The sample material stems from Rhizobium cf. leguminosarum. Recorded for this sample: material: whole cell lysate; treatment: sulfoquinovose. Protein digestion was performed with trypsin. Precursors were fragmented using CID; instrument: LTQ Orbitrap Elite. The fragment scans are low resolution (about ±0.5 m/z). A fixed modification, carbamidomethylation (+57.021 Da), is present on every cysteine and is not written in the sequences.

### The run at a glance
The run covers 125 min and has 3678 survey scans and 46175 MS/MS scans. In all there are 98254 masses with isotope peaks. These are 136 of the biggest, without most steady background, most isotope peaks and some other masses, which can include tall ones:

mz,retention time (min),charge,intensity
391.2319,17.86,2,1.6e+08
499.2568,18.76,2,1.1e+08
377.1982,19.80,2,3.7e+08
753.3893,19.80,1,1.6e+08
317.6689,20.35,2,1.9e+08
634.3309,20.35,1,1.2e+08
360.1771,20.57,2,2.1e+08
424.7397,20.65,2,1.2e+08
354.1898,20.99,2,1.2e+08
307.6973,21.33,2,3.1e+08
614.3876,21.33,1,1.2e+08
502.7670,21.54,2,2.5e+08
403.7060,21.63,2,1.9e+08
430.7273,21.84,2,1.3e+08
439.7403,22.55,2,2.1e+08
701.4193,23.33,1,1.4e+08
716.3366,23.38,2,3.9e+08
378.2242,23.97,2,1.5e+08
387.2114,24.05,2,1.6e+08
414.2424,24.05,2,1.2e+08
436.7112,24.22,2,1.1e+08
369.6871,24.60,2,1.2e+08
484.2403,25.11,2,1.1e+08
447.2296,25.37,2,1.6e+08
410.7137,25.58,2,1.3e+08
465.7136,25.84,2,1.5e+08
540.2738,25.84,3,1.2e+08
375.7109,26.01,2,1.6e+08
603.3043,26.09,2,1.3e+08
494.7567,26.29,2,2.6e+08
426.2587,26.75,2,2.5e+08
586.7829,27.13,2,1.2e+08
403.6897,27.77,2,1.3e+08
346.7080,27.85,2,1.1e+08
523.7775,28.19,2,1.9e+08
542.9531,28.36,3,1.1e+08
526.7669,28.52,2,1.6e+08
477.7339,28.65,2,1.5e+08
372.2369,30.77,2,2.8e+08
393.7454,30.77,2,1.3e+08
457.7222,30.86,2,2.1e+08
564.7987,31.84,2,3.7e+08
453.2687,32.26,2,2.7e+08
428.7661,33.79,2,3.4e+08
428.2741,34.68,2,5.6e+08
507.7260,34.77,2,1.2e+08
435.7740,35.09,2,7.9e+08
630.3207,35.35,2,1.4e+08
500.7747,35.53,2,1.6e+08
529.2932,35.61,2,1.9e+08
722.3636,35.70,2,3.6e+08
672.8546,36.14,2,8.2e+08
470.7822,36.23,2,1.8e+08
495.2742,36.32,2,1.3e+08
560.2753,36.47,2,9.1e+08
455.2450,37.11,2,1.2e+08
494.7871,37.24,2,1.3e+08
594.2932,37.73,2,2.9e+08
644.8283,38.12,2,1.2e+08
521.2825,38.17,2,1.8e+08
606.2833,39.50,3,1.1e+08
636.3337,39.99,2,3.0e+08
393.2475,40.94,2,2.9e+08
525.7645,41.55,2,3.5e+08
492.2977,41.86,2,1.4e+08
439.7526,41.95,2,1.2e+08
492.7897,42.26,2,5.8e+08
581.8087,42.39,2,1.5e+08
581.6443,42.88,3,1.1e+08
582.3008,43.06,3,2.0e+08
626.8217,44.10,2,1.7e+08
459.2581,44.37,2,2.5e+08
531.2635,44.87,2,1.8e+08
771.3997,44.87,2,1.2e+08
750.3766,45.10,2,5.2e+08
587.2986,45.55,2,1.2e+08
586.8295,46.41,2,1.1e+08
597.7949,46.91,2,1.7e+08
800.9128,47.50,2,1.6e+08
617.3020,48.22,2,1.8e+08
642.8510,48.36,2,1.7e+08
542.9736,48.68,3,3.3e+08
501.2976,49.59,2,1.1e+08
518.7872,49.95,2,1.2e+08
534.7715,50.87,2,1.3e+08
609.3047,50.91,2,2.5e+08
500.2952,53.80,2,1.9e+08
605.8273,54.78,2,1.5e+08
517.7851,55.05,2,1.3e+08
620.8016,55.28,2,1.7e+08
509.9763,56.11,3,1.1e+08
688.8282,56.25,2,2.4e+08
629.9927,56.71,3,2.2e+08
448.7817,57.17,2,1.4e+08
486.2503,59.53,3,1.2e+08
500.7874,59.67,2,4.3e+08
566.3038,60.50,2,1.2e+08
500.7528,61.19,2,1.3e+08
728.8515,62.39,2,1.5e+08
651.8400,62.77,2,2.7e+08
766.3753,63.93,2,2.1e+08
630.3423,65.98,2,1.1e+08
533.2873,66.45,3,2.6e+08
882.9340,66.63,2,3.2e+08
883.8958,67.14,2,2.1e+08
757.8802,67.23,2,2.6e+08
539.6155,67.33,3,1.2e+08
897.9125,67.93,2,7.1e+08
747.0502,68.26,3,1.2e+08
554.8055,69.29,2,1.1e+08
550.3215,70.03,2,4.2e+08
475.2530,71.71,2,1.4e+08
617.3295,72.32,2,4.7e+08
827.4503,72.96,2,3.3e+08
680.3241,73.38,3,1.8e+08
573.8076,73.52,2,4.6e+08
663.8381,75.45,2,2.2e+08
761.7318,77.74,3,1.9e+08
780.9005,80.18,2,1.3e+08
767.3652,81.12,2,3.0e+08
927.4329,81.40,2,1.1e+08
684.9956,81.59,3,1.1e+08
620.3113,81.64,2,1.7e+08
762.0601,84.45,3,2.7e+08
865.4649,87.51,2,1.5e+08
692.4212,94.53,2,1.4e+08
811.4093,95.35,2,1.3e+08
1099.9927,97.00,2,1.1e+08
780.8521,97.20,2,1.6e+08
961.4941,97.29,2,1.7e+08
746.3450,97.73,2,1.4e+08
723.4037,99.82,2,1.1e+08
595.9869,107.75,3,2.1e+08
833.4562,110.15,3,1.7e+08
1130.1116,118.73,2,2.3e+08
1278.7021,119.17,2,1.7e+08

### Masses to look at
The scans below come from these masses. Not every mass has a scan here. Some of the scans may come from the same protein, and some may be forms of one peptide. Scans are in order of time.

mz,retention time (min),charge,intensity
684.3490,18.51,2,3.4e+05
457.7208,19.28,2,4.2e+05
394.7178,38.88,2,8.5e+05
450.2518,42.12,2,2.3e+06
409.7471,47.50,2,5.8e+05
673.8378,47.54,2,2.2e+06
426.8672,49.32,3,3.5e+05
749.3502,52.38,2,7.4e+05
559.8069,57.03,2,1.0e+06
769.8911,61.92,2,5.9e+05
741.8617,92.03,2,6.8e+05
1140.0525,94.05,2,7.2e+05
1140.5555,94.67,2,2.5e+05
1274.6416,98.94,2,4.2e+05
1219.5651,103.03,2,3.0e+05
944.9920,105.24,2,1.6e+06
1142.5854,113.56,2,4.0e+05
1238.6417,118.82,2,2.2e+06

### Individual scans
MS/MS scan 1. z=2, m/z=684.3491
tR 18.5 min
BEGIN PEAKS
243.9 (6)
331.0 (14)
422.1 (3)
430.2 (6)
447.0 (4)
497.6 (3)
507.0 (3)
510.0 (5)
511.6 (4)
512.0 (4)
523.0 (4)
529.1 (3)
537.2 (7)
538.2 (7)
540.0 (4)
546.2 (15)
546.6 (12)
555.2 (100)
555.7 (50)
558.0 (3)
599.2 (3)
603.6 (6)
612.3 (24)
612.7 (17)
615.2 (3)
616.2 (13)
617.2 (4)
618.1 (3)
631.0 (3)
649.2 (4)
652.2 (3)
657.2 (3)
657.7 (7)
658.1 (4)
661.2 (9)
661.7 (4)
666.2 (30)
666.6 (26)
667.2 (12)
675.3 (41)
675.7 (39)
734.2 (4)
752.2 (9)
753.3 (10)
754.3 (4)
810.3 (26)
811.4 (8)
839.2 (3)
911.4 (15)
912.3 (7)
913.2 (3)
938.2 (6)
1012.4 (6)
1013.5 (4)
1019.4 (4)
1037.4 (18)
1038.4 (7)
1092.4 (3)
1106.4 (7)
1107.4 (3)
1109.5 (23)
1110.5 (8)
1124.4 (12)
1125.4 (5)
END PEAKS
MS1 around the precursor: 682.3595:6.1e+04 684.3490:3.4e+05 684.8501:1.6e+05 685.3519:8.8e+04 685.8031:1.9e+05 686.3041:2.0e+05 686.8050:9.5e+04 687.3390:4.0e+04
Best candidate: GSNPTTGHSVVSPK
How sure: 99%
Fragment ions:
331.0 y3
430.2 y4
529.1 y5
546.2 y11-H2O^2
555.2 y11^2
558.0 b6
599.2 y6-NH3
612.3 y12^2
615.2 b7
616.2 y6
617.2 y6 iso1
675.3 prec-H2O^2
734.2 b8-H2O
752.2 b8
753.3 y7
754.3 y7 iso1
810.3 y8
811.4 y8 iso1
839.2 b9
911.4 y9
912.3 y9 iso1
938.2 b10
1012.4 y10
1013.5 y10 iso1
1019.4 b11-H2O
1037.4 b11
1038.4 b11 iso1
1092.4 y11-NH3
1106.4 b12-H2O
1109.5 y11
1110.5 y11 iso1
1124.4 b12
1125.4 b12 iso1

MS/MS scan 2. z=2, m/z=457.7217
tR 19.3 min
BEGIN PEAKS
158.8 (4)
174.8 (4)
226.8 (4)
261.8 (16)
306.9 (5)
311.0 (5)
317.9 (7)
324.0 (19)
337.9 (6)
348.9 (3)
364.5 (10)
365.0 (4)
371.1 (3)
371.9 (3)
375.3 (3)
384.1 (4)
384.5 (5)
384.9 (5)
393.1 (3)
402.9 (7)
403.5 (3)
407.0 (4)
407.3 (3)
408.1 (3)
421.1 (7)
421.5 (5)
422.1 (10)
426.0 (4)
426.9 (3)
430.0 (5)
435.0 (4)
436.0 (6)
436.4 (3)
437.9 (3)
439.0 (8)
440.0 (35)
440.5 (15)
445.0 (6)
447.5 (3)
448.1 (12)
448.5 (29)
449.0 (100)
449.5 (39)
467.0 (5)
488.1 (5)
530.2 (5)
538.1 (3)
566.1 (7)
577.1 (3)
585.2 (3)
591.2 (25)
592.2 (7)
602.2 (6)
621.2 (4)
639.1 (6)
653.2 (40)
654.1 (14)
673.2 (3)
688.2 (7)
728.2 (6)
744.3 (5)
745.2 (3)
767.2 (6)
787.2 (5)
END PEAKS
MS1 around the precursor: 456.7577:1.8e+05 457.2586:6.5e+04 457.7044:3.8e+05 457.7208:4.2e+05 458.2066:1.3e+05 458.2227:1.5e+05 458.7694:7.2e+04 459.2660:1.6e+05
Best candidate: WHDVTKE
How sure: 95%
Fragment ions:
324.0 b2
364.5 y6^2
421.1 b3-H2O
422.1 b3-NH3
439.0 b3
449.0 prec-H2O^2
449.5 prec-NH3^2
538.1 b4
591.2 y5
592.2 y5 iso1
621.2 b5-H2O
639.1 b5
728.2 y6
767.2 b6

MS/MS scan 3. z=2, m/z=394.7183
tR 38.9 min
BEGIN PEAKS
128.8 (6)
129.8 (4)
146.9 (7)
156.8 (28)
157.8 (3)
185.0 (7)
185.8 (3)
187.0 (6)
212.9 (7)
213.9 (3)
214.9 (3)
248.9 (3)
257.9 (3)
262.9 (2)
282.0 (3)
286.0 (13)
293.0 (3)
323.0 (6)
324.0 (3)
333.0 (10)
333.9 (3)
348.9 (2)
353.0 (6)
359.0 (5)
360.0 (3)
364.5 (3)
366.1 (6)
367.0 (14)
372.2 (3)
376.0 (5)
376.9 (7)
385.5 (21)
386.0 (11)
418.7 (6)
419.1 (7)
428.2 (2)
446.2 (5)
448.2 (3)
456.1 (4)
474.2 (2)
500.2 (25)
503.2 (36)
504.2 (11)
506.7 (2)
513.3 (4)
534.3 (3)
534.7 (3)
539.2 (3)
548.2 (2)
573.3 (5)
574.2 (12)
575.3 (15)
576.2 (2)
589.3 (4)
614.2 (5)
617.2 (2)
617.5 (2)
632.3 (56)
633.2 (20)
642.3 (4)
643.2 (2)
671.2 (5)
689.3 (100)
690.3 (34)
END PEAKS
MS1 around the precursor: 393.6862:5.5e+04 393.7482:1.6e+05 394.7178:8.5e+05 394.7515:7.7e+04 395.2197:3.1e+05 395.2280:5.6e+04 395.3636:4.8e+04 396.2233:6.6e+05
Best candidate: VGEGLWK
How sure: 99%
Fragment ions:
146.9 y1
156.8 b2
257.9 a3
286.0 b3
333.0 y2
385.5 prec-H2O^2
446.2 y3
456.1 b5
503.2 y4
504.2 y4 iso1
632.3 y5
633.2 y5 iso1
642.3 b6
671.2 y6-H2O
689.3 y6
690.3 y6 iso1

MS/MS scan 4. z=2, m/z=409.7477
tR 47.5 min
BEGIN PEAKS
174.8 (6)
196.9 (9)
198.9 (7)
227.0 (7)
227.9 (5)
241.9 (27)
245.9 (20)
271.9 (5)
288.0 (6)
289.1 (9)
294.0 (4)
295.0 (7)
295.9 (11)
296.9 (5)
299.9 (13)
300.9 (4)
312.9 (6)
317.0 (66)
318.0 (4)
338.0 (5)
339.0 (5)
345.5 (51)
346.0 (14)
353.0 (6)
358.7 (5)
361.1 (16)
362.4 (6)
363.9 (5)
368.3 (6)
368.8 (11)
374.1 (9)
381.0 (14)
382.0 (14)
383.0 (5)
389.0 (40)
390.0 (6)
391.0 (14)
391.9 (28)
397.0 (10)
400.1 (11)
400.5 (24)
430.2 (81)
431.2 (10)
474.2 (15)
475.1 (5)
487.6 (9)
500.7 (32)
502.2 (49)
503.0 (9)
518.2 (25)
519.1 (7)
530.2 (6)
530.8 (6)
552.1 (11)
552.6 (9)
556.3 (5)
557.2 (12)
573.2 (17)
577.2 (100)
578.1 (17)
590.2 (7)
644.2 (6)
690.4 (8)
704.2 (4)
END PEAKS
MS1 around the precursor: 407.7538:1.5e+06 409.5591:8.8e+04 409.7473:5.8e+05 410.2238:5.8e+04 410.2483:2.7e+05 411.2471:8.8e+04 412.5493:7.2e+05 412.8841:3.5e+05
Best candidate: AGLFLAAR
How sure: 99%
Fragment ions:
241.9 b3
245.9 y2
289.1 y5^2
317.0 y3
345.5 y6^2
361.1 a4
374.1 y7^2
389.0 b4
390.0 b4 iso1
400.5 prec-H2O^2
430.2 y4
431.2 y4 iso1
474.2 a5
502.2 b5
503.0 b5 iso1
573.2 b6
577.2 y5
578.1 y5 iso1
644.2 b7

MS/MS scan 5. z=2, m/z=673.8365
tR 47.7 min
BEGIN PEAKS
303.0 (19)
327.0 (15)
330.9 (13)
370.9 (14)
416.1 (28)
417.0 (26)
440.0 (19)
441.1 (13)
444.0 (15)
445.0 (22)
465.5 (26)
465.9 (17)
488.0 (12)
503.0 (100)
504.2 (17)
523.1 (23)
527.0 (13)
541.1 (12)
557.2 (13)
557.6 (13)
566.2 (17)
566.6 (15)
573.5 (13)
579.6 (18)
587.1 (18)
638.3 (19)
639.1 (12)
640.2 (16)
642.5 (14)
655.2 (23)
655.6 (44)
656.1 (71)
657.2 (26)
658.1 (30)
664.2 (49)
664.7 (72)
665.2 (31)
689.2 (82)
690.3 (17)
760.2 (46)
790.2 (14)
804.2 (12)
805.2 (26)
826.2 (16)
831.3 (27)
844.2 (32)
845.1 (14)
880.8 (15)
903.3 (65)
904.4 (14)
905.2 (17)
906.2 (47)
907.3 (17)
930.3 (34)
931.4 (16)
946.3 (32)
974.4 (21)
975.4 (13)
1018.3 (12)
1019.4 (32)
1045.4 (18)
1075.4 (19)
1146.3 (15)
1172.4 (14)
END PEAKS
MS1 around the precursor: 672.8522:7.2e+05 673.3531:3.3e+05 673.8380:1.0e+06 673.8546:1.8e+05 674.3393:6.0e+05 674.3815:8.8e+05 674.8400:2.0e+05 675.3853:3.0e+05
Best candidate: VTAEDAAWSIQR
How sure: 99%
Fragment ions:
303.0 y2
416.1 y3
488.0 a5
503.0 y4
504.2 y4 iso1
587.1 b6
640.2 b7-H2O
658.1 b7
664.7 prec-H2O^2
689.2 y5
690.3 y5 iso1
760.2 y6
826.2 b8-H2O
831.3 y7
844.2 b8
845.1 b8 iso1
946.3 y8
1075.4 y9
1146.3 y10
1172.4 b11

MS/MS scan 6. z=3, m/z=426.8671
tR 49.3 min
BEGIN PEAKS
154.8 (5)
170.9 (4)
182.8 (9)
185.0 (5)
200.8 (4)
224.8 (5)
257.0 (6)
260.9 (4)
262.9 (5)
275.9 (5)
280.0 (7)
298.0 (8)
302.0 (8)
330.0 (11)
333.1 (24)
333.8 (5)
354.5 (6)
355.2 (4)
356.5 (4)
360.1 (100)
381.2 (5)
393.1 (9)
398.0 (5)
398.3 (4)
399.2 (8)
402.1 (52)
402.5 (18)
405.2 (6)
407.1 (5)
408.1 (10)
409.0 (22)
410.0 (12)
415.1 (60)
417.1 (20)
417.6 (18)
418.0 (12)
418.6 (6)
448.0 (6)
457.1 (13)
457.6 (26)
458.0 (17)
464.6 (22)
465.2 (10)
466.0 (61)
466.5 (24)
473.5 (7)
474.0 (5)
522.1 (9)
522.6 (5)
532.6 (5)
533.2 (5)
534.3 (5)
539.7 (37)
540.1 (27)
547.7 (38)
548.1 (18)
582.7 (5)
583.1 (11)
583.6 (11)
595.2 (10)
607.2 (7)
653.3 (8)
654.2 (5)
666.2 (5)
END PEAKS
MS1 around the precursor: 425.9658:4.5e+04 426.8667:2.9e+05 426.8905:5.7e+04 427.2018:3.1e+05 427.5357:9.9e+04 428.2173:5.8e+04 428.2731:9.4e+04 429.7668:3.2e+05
Best candidate: EAFQHAFDWK
How sure: 75%
Fragment ions:
333.1 y2
360.1 y8^3
402.1 y6^2
466.0 y7^2
539.7 y8^2
595.2 y4

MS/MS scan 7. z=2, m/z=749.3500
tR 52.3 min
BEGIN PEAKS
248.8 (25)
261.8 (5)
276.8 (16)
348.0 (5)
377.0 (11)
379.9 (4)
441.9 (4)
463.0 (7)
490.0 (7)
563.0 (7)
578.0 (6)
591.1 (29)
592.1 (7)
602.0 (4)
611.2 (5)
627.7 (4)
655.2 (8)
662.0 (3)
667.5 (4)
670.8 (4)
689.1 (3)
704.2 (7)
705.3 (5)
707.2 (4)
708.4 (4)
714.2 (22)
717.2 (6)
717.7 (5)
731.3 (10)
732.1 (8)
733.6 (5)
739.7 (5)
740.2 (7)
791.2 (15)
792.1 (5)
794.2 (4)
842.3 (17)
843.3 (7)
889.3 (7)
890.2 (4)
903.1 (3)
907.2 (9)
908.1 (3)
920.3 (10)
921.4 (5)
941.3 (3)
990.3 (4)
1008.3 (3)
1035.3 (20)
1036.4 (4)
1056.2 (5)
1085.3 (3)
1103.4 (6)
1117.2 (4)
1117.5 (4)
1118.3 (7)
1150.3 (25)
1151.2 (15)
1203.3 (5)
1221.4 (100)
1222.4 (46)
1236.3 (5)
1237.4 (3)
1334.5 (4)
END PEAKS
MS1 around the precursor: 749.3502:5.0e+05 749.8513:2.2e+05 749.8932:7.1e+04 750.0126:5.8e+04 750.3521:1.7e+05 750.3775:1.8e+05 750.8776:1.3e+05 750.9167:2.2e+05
Best candidate: YLADDESITIDDK
How sure: 99%
Fragment ions:
248.8 a2
261.8 y2
276.8 b2
348.0 b3
377.0 y3
463.0 b4
490.0 y4
578.0 b5
591.1 y5
592.1 y5 iso1
611.2 y11^2
689.1 b6-H2O
704.2 y6
707.2 b6
740.2 prec-H2O^2
791.2 y7
792.1 y7 iso1
794.2 b7
889.3 b8-H2O
890.2 b8-H2O iso1
907.2 b8
908.1 b8 iso1
920.3 y8
921.4 y8 iso1
990.3 b9-H2O
1008.3 b9
1035.3 y9
1036.4 y9 iso1
1103.4 b10-H2O
1150.3 y10
1151.2 y10 iso1
1203.3 y11-H2O
1221.4 y11
1222.4 y11 iso1
1236.3 b11
1237.4 b11 iso1
1334.5 y12

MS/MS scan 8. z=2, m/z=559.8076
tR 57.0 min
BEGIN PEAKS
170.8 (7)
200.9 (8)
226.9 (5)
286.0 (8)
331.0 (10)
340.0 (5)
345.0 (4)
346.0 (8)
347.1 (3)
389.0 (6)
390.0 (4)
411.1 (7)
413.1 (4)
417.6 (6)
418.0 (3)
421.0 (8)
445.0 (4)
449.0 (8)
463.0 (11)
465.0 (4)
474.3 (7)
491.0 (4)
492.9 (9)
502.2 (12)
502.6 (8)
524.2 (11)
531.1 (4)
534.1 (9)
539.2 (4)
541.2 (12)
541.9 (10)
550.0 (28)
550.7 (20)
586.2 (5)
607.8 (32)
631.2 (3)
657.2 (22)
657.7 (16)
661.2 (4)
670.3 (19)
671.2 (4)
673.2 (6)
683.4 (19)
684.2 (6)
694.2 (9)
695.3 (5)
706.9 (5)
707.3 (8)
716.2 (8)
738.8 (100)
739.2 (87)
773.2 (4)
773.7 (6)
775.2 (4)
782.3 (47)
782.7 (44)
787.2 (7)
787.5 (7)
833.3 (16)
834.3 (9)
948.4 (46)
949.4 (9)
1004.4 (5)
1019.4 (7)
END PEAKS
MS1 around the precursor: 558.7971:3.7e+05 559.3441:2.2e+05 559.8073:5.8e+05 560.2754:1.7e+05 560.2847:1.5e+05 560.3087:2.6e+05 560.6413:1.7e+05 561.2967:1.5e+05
Best candidate: VADYIPELAK
How sure: 90%
Fragment ions:
286.0 b3
331.0 y3
421.0 a4
449.0 b4
539.2 y5-H2O
550.7 prec-H2O^2
670.3 y6
671.2 y6 iso1
833.3 y7
834.3 y7 iso1
948.4 y8
949.4 y8 iso1
1019.4 y9

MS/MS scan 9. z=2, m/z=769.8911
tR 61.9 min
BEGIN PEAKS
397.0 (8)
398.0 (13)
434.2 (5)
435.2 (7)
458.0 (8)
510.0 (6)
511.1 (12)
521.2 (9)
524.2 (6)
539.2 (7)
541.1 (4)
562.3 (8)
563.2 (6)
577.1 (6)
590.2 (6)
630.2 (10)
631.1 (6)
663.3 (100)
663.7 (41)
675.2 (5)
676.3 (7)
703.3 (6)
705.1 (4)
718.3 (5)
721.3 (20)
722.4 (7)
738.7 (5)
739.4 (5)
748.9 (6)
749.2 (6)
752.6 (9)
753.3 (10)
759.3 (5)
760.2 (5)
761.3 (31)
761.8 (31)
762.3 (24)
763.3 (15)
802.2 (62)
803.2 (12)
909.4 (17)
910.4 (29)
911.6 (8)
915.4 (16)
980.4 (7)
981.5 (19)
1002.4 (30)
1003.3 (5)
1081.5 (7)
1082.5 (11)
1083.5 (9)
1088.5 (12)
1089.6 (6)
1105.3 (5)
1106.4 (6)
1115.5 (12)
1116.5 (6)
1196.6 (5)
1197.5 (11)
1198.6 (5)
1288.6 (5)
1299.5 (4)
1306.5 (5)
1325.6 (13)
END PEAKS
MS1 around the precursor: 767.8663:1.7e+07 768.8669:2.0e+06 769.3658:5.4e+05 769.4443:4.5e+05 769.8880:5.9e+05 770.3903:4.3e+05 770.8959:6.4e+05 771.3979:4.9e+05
Best candidate: VGDADTAFSIQSISK
How sure: 99%
Fragment ions:
434.2 y4
458.0 b5
541.1 b6-H2O
562.3 y5
630.2 b7
675.2 y6
759.3 b8-H2O
761.8 prec-NH3^2
909.4 y8
980.4 y9
1081.5 y10
1088.5 b11-NH3
1089.6 b11-NH3 iso1
1105.3 b11
1196.6 y11
1288.6 b13-NH3

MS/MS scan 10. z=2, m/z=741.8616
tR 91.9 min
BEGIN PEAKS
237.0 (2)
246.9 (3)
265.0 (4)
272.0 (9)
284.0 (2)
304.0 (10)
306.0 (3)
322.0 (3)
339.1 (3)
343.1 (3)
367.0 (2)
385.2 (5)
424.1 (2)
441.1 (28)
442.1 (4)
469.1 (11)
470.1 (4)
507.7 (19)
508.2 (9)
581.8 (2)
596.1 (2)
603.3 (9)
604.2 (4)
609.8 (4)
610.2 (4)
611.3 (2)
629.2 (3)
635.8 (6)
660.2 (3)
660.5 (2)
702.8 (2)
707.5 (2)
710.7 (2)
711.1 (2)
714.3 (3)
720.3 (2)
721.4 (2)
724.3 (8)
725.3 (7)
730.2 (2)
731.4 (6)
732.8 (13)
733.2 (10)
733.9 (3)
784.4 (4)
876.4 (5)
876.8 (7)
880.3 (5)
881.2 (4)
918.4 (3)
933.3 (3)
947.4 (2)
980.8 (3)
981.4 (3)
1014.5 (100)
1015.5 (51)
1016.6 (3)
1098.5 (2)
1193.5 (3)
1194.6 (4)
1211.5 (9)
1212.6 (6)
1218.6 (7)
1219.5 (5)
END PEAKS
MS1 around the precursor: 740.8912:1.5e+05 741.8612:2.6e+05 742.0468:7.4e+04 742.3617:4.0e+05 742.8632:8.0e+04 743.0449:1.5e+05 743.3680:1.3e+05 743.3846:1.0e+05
Best candidate: YTGFPWQSMIPR
How sure: 99%
Fragment ions:
272.0 y2
304.0 b3-H2O
385.2 y3
441.1 a4
469.1 b4
470.1 b4 iso1
507.7 y8^2
603.3 y5
604.2 y5 iso1
609.8 y10^2
714.3 y6-NH3
724.3 a6
731.4 y6
732.8 prec-H2O^2
880.3 b7
1014.5 y8
1015.5 y8 iso1
1098.5 b9
1193.5 b10-H2O
1194.6 b10-NH3
1211.5 b10
1212.6 b10 iso1
1218.6 y10
1219.5 y10 iso1

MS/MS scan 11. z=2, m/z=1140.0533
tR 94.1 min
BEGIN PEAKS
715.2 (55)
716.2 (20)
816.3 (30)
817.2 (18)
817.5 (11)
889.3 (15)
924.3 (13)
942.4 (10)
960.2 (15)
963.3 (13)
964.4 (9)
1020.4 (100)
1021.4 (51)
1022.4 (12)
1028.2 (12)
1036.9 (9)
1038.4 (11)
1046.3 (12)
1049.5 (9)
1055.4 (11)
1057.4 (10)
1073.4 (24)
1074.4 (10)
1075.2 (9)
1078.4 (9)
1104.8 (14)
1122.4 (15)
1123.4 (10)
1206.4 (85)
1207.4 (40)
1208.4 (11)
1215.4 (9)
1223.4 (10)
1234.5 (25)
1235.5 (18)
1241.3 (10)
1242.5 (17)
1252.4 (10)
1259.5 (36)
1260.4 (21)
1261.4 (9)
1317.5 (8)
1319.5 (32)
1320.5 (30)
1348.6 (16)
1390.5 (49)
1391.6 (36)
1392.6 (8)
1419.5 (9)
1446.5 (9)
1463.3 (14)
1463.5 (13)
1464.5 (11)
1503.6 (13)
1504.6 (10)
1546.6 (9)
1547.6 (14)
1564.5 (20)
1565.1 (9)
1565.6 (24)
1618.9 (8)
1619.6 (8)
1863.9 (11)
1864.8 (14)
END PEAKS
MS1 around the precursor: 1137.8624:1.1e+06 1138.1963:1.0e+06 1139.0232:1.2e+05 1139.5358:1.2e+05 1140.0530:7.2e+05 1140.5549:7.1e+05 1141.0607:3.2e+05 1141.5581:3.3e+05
Best candidate: MGQVGSTDIALWGFTPENVEK
How sure: 99%
Fragment ions:
715.2 y6
716.2 y6 iso1
816.3 y7
817.2 y7 iso1
889.3 b9
942.4 b10-H2O
960.2 b10
963.3 y8
964.4 y8 iso1
1020.4 y9
1021.4 y9 iso1
1055.4 b11-H2O
1073.4 b11
1074.4 b11 iso1
1206.4 y10
1207.4 y10 iso1
1242.5 b12-NH3
1259.5 b12
1260.4 b12 iso1
1319.5 y11
1320.5 y11 iso1
1390.5 y12
1391.6 y12 iso1
1446.5 b14-NH3
1463.5 b14
1464.5 b14 iso1
1503.6 y13
1504.6 y13 iso1
1546.6 b15-H2O
1547.6 b15-NH3
1564.5 b15
1863.9 y17
1864.8 y17 iso1

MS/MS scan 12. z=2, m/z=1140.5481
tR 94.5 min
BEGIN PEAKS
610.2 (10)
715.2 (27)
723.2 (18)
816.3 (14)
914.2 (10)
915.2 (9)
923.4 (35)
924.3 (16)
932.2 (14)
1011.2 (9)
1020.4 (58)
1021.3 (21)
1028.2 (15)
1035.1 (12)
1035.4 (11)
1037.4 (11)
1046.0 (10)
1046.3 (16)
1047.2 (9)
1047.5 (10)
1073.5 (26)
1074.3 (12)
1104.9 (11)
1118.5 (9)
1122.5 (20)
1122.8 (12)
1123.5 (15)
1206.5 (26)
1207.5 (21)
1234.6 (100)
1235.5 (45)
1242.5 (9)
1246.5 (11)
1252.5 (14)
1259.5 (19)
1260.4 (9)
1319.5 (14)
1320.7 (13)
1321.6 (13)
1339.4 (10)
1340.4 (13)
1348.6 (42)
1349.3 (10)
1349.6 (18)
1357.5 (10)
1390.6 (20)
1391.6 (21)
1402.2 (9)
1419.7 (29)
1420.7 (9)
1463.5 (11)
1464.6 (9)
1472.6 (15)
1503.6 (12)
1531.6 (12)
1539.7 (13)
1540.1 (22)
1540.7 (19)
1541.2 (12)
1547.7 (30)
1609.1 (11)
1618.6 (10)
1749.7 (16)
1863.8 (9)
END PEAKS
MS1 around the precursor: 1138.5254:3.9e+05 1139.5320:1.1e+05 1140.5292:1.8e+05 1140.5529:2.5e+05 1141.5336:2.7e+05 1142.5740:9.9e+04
Best candidate: MGQVGSTDIALWGFTPENVEK as its M+1 isotope
How sure: 80%
Other contenders: MGQ(+0.98)VGSTDIALWGFTPENVEK 5%
The extra dalton could be deamidation or an isotope peak.
Fragment ions, taking the likeliest candidate:
715.2 y6
816.3 y7
923.4 y17-H2O^2
1020.4 y9
1021.3 y9 iso1
1046.0 y19^2
1073.5 b11
1074.3 b11 iso1
1206.5 y10
1207.5 y10 iso1
1242.5 b12-NH3
1259.5 b12
1260.4 b12 iso1
1319.5 y11
1390.6 y12
1391.6 y12 iso1
1463.5 b14
1464.6 b14 iso1
1503.6 y13
1618.6 y14
1863.8 y17

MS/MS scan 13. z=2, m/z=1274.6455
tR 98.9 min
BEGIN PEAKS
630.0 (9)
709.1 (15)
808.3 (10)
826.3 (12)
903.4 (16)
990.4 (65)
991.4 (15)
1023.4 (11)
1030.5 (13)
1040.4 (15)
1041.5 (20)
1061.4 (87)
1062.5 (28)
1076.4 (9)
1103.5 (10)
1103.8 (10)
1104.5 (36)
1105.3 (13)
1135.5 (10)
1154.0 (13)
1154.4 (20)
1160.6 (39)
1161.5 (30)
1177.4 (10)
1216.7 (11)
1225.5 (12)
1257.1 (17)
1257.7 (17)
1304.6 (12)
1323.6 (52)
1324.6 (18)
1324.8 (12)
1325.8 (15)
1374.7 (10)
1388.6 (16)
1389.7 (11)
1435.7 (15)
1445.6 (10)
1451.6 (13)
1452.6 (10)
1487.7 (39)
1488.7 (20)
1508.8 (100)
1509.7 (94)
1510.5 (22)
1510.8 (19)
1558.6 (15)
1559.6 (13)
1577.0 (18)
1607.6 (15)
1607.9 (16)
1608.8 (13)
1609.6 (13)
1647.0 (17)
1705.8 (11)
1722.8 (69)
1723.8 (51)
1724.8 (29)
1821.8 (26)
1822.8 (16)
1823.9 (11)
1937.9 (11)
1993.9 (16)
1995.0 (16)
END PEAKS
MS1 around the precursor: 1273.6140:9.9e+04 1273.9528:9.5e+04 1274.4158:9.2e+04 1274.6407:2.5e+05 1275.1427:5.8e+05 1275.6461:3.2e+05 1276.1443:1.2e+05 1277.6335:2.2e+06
Best candidate: LQLEAGDVDVGQYVASGDLDALATK
How sure: 99%
Fragment ions:
808.3 b8-H2O
826.3 b8
903.4 y9
990.4 y10
991.4 y10 iso1
1023.4 b10-NH3
1040.4 b10
1061.4 y11
1062.5 y11 iso1
1154.0 y23^2
1160.6 y12
1161.5 y12 iso1
1225.5 b12
1323.6 y13
1324.6 y13 iso1
1388.6 b13
1389.7 b13 iso1
1451.6 y14
1452.6 y14 iso1
1487.7 b14
1488.7 b14 iso1
1508.8 y15
1509.7 y15 iso1
1558.6 b15
1559.6 b15 iso1
1607.9 y16
1608.8 y16 iso1
1705.8 y17-NH3
1722.8 y17
1723.8 y17 iso1
1821.8 y18
1822.8 y18 iso1
1993.9 y20
1995.0 y20 iso1

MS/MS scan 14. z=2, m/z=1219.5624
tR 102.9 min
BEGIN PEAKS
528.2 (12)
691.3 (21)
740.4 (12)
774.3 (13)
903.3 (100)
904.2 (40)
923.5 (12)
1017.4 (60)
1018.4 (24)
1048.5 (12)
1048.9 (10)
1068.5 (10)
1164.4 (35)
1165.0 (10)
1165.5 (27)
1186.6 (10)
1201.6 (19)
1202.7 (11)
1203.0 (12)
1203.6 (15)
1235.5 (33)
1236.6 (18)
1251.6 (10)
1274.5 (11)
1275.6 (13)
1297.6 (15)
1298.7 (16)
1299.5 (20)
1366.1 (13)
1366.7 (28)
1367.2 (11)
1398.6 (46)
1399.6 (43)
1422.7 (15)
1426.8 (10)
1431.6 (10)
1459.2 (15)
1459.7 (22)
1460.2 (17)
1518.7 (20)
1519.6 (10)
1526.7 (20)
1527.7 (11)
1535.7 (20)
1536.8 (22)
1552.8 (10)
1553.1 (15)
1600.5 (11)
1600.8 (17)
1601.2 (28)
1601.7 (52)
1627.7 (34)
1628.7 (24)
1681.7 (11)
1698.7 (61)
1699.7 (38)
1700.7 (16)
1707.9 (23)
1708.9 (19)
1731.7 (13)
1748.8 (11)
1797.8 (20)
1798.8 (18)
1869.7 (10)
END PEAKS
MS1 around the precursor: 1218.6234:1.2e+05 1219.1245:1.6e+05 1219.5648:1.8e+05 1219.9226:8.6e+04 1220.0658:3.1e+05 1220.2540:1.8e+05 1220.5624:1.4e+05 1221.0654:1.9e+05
Best candidate: LPDPFAVATQYAFNPDNSDEAR
How sure: 90%
Fragment ions:
691.3 y6
740.4 b7
903.3 y8
904.2 y8 iso1
1017.4 y9
1018.4 y9 iso1
1164.4 y10
1186.6 b11-NH3
1203.6 b11
1235.5 y11
1236.6 y11 iso1
1274.5 b12
1398.6 y12
1399.6 y12 iso1
1518.7 b14-NH3
1519.6 b14-NH3 iso1
1526.7 y13
1527.7 y13 iso1
1535.7 b14
1536.8 b14 iso1
1627.7 y14
1628.7 y14 iso1
1681.7 y15-NH3
1698.7 y15
1699.7 y15 iso1
1797.8 y16
1798.8 y16 iso1

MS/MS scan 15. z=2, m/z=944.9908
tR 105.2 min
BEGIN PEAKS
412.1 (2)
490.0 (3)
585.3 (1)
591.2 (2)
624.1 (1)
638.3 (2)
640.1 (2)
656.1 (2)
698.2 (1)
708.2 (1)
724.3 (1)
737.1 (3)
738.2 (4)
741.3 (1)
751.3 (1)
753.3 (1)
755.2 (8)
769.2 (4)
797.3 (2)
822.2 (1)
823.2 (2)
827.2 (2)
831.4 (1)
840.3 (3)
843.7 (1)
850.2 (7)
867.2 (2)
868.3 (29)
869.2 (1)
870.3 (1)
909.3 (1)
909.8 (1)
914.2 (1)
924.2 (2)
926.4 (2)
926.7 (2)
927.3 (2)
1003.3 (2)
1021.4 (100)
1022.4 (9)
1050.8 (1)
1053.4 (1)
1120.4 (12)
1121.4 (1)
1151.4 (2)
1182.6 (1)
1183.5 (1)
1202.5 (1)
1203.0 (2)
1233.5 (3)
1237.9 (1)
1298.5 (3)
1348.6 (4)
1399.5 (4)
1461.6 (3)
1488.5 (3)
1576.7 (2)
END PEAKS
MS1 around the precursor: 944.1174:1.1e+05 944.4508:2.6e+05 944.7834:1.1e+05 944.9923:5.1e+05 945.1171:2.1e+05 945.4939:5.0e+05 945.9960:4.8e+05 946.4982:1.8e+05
Best candidate: AAGIDLDLVPGEFTPAFR
How sure: 50%
Other contenders: AAGLDLDLVPGEFTPAFR 50%
The sequence fits with Ile and with Leu.
Fragment ions, taking the likeliest candidate:
490.0 y4
591.2 y5
656.1 b7
738.2 y6
769.2 b8
840.3 a9
867.2 y7
868.3 b9
869.2 b9 iso1
1021.4 y9
1120.4 y10
1121.4 y10 iso1
1151.4 b12
1233.5 y11
1298.5 b13
1348.6 y12
1399.5 b14
1461.6 y13
1576.7 y14

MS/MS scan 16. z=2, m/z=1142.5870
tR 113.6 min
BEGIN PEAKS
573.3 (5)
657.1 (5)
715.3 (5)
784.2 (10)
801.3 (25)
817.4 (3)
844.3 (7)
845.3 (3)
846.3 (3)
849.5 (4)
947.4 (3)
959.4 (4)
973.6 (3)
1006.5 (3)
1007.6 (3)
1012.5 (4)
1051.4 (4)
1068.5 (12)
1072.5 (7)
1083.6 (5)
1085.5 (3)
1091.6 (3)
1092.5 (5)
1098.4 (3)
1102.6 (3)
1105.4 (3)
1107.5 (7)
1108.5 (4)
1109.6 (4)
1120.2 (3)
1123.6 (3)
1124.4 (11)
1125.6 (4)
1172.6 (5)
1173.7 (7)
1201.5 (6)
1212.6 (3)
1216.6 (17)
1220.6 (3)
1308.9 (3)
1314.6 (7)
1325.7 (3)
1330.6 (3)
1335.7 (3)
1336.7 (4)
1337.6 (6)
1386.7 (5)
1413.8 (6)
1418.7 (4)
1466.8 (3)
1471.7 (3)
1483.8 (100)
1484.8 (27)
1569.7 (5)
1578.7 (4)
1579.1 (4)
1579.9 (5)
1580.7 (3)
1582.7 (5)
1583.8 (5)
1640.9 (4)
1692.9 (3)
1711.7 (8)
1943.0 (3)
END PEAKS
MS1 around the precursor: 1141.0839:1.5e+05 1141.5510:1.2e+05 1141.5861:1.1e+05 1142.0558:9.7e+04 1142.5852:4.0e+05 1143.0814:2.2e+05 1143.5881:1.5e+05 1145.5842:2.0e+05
Best candidate: DMVIENVPGLGFYYIALNQK
How sure: 90%
Fragment ions:
573.3 y5
784.2 b7-NH3
801.3 b7
849.5 y7
1012.5 y8
1051.4 b10-NH3
1068.5 b10
1107.5 b11-H2O
1216.6 y10
1386.7 y12
1466.8 y13-NH3
1483.8 y13
1484.8 y13 iso1
1582.7 y14
1583.8 y14 iso1
1711.7 b15

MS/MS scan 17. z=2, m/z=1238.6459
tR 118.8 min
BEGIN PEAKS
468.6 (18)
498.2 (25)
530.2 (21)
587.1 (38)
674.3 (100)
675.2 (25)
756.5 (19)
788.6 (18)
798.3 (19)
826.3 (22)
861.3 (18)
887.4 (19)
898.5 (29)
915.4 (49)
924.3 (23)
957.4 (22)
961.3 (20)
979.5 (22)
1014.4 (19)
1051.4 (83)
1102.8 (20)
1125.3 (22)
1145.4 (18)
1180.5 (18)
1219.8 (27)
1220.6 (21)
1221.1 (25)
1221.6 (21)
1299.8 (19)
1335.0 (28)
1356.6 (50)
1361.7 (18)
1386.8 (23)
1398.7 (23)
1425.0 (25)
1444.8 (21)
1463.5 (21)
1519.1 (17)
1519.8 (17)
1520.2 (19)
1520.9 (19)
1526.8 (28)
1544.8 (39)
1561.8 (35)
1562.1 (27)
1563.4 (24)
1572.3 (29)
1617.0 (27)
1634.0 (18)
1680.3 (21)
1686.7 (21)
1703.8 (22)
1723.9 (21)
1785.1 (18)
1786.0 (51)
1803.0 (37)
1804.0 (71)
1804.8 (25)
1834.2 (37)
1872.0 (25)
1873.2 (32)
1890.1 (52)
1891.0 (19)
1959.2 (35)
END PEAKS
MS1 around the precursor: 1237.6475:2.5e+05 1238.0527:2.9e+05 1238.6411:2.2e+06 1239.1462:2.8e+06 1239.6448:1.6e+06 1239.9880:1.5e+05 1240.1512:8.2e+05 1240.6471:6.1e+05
Best candidate: TVSELISNIYDNLVQLSPDDLK
How sure: 30%
Other contenders: TVSELISNLYDNLVQLSPDDLK 30%; TVSELLSNLYDNLVQLSPDDLK 30%
The sequence fits with Ile and with Leu.
Fragment ions, taking the likeliest candidate:
530.2 b5
587.1 y5
674.3 y6
675.2 y6 iso1
826.3 b8-H2O
898.5 y8-NH3
915.4 y8
957.4 b9
1014.4 y9
1102.8 b10-H2O
1356.6 y12
1444.8 b13-H2O
1519.8 y13
1544.8 b14-NH3
1561.8 b14
1786.0 b16-NH3
1803.0 b16
1834.2 y16
1872.0 b17-H2O
1890.1 b17
1891.0 b17 iso1

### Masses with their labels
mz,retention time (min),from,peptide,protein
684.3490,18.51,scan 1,GSNPTTGHSVVSPK,glsA
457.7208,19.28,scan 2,WHDVTKE,Peptide ABC transporter (A0A154IG28)
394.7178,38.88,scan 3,VGEGLWK,glsA
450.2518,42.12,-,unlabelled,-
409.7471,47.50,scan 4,AGLFLAAR,glsA
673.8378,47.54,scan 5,VTAEDAAWSIQR,Peptide ABC transporter (A0A154IG28)
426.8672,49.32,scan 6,EAFQHAFDWK (uncertain),"Peptide ABC transporter (A0A154IG28), if the peptide is right"
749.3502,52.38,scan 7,YLADDESITIDDK,glsA
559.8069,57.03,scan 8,VADYIPELAK,glsA
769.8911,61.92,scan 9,VGDADTAFSIQSISK,glsA
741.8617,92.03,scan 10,YTGFPWQSMIPR,a variant or close relative of Peptide ABC transporter (A0A154IG28)
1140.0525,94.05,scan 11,MGQVGSTDIALWGFTPENVEK,Peptide ABC transporter (A0A154IG28)
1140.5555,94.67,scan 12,MGQVGSTDIALWGFTPENVEK as its M+1 isotope (uncertain),Peptide ABC transporter (A0A154IG28)
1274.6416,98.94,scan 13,LQLEAGDVDVGQYVASGDLDALATK,Peptide ABC transporter (A0A154IG28)
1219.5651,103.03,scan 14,LPDPFAVATQYAFNPDNSDEAR,Peptide ABC transporter (A0A154IG28)
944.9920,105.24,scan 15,AAGIDLDLVPGEFTPAFR (I or L uncertain),Peptide ABC transporter (A0A154IG28)
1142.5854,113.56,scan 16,DMVIENVPGLGFYYIALNQK,Peptide ABC transporter (A0A154IG28)
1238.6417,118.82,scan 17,TVSELISNIYDNLVQLSPDDLK (I or L uncertain),Peptide ABC transporter (A0A154IG28)

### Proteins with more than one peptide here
- Scans 1, 3, 4, 7, 8 and 9: 6 peptides of Glutaminase (glsA, A0A154IBF4, Rhizobium leguminosarum). These scans cover residues 24-33, 53-67, 78-84, 143-155 and 207-228 of its 309 residues.
- Scans 2, 5, 10, 11, 12, 13, 14, 15, 16 and 17: 9 peptides of Peptide ABC transporter (A4A59_22445, A0A154IG28, Rhizobium leguminosarum) or of its close relatives. Scan 6 may belong here too.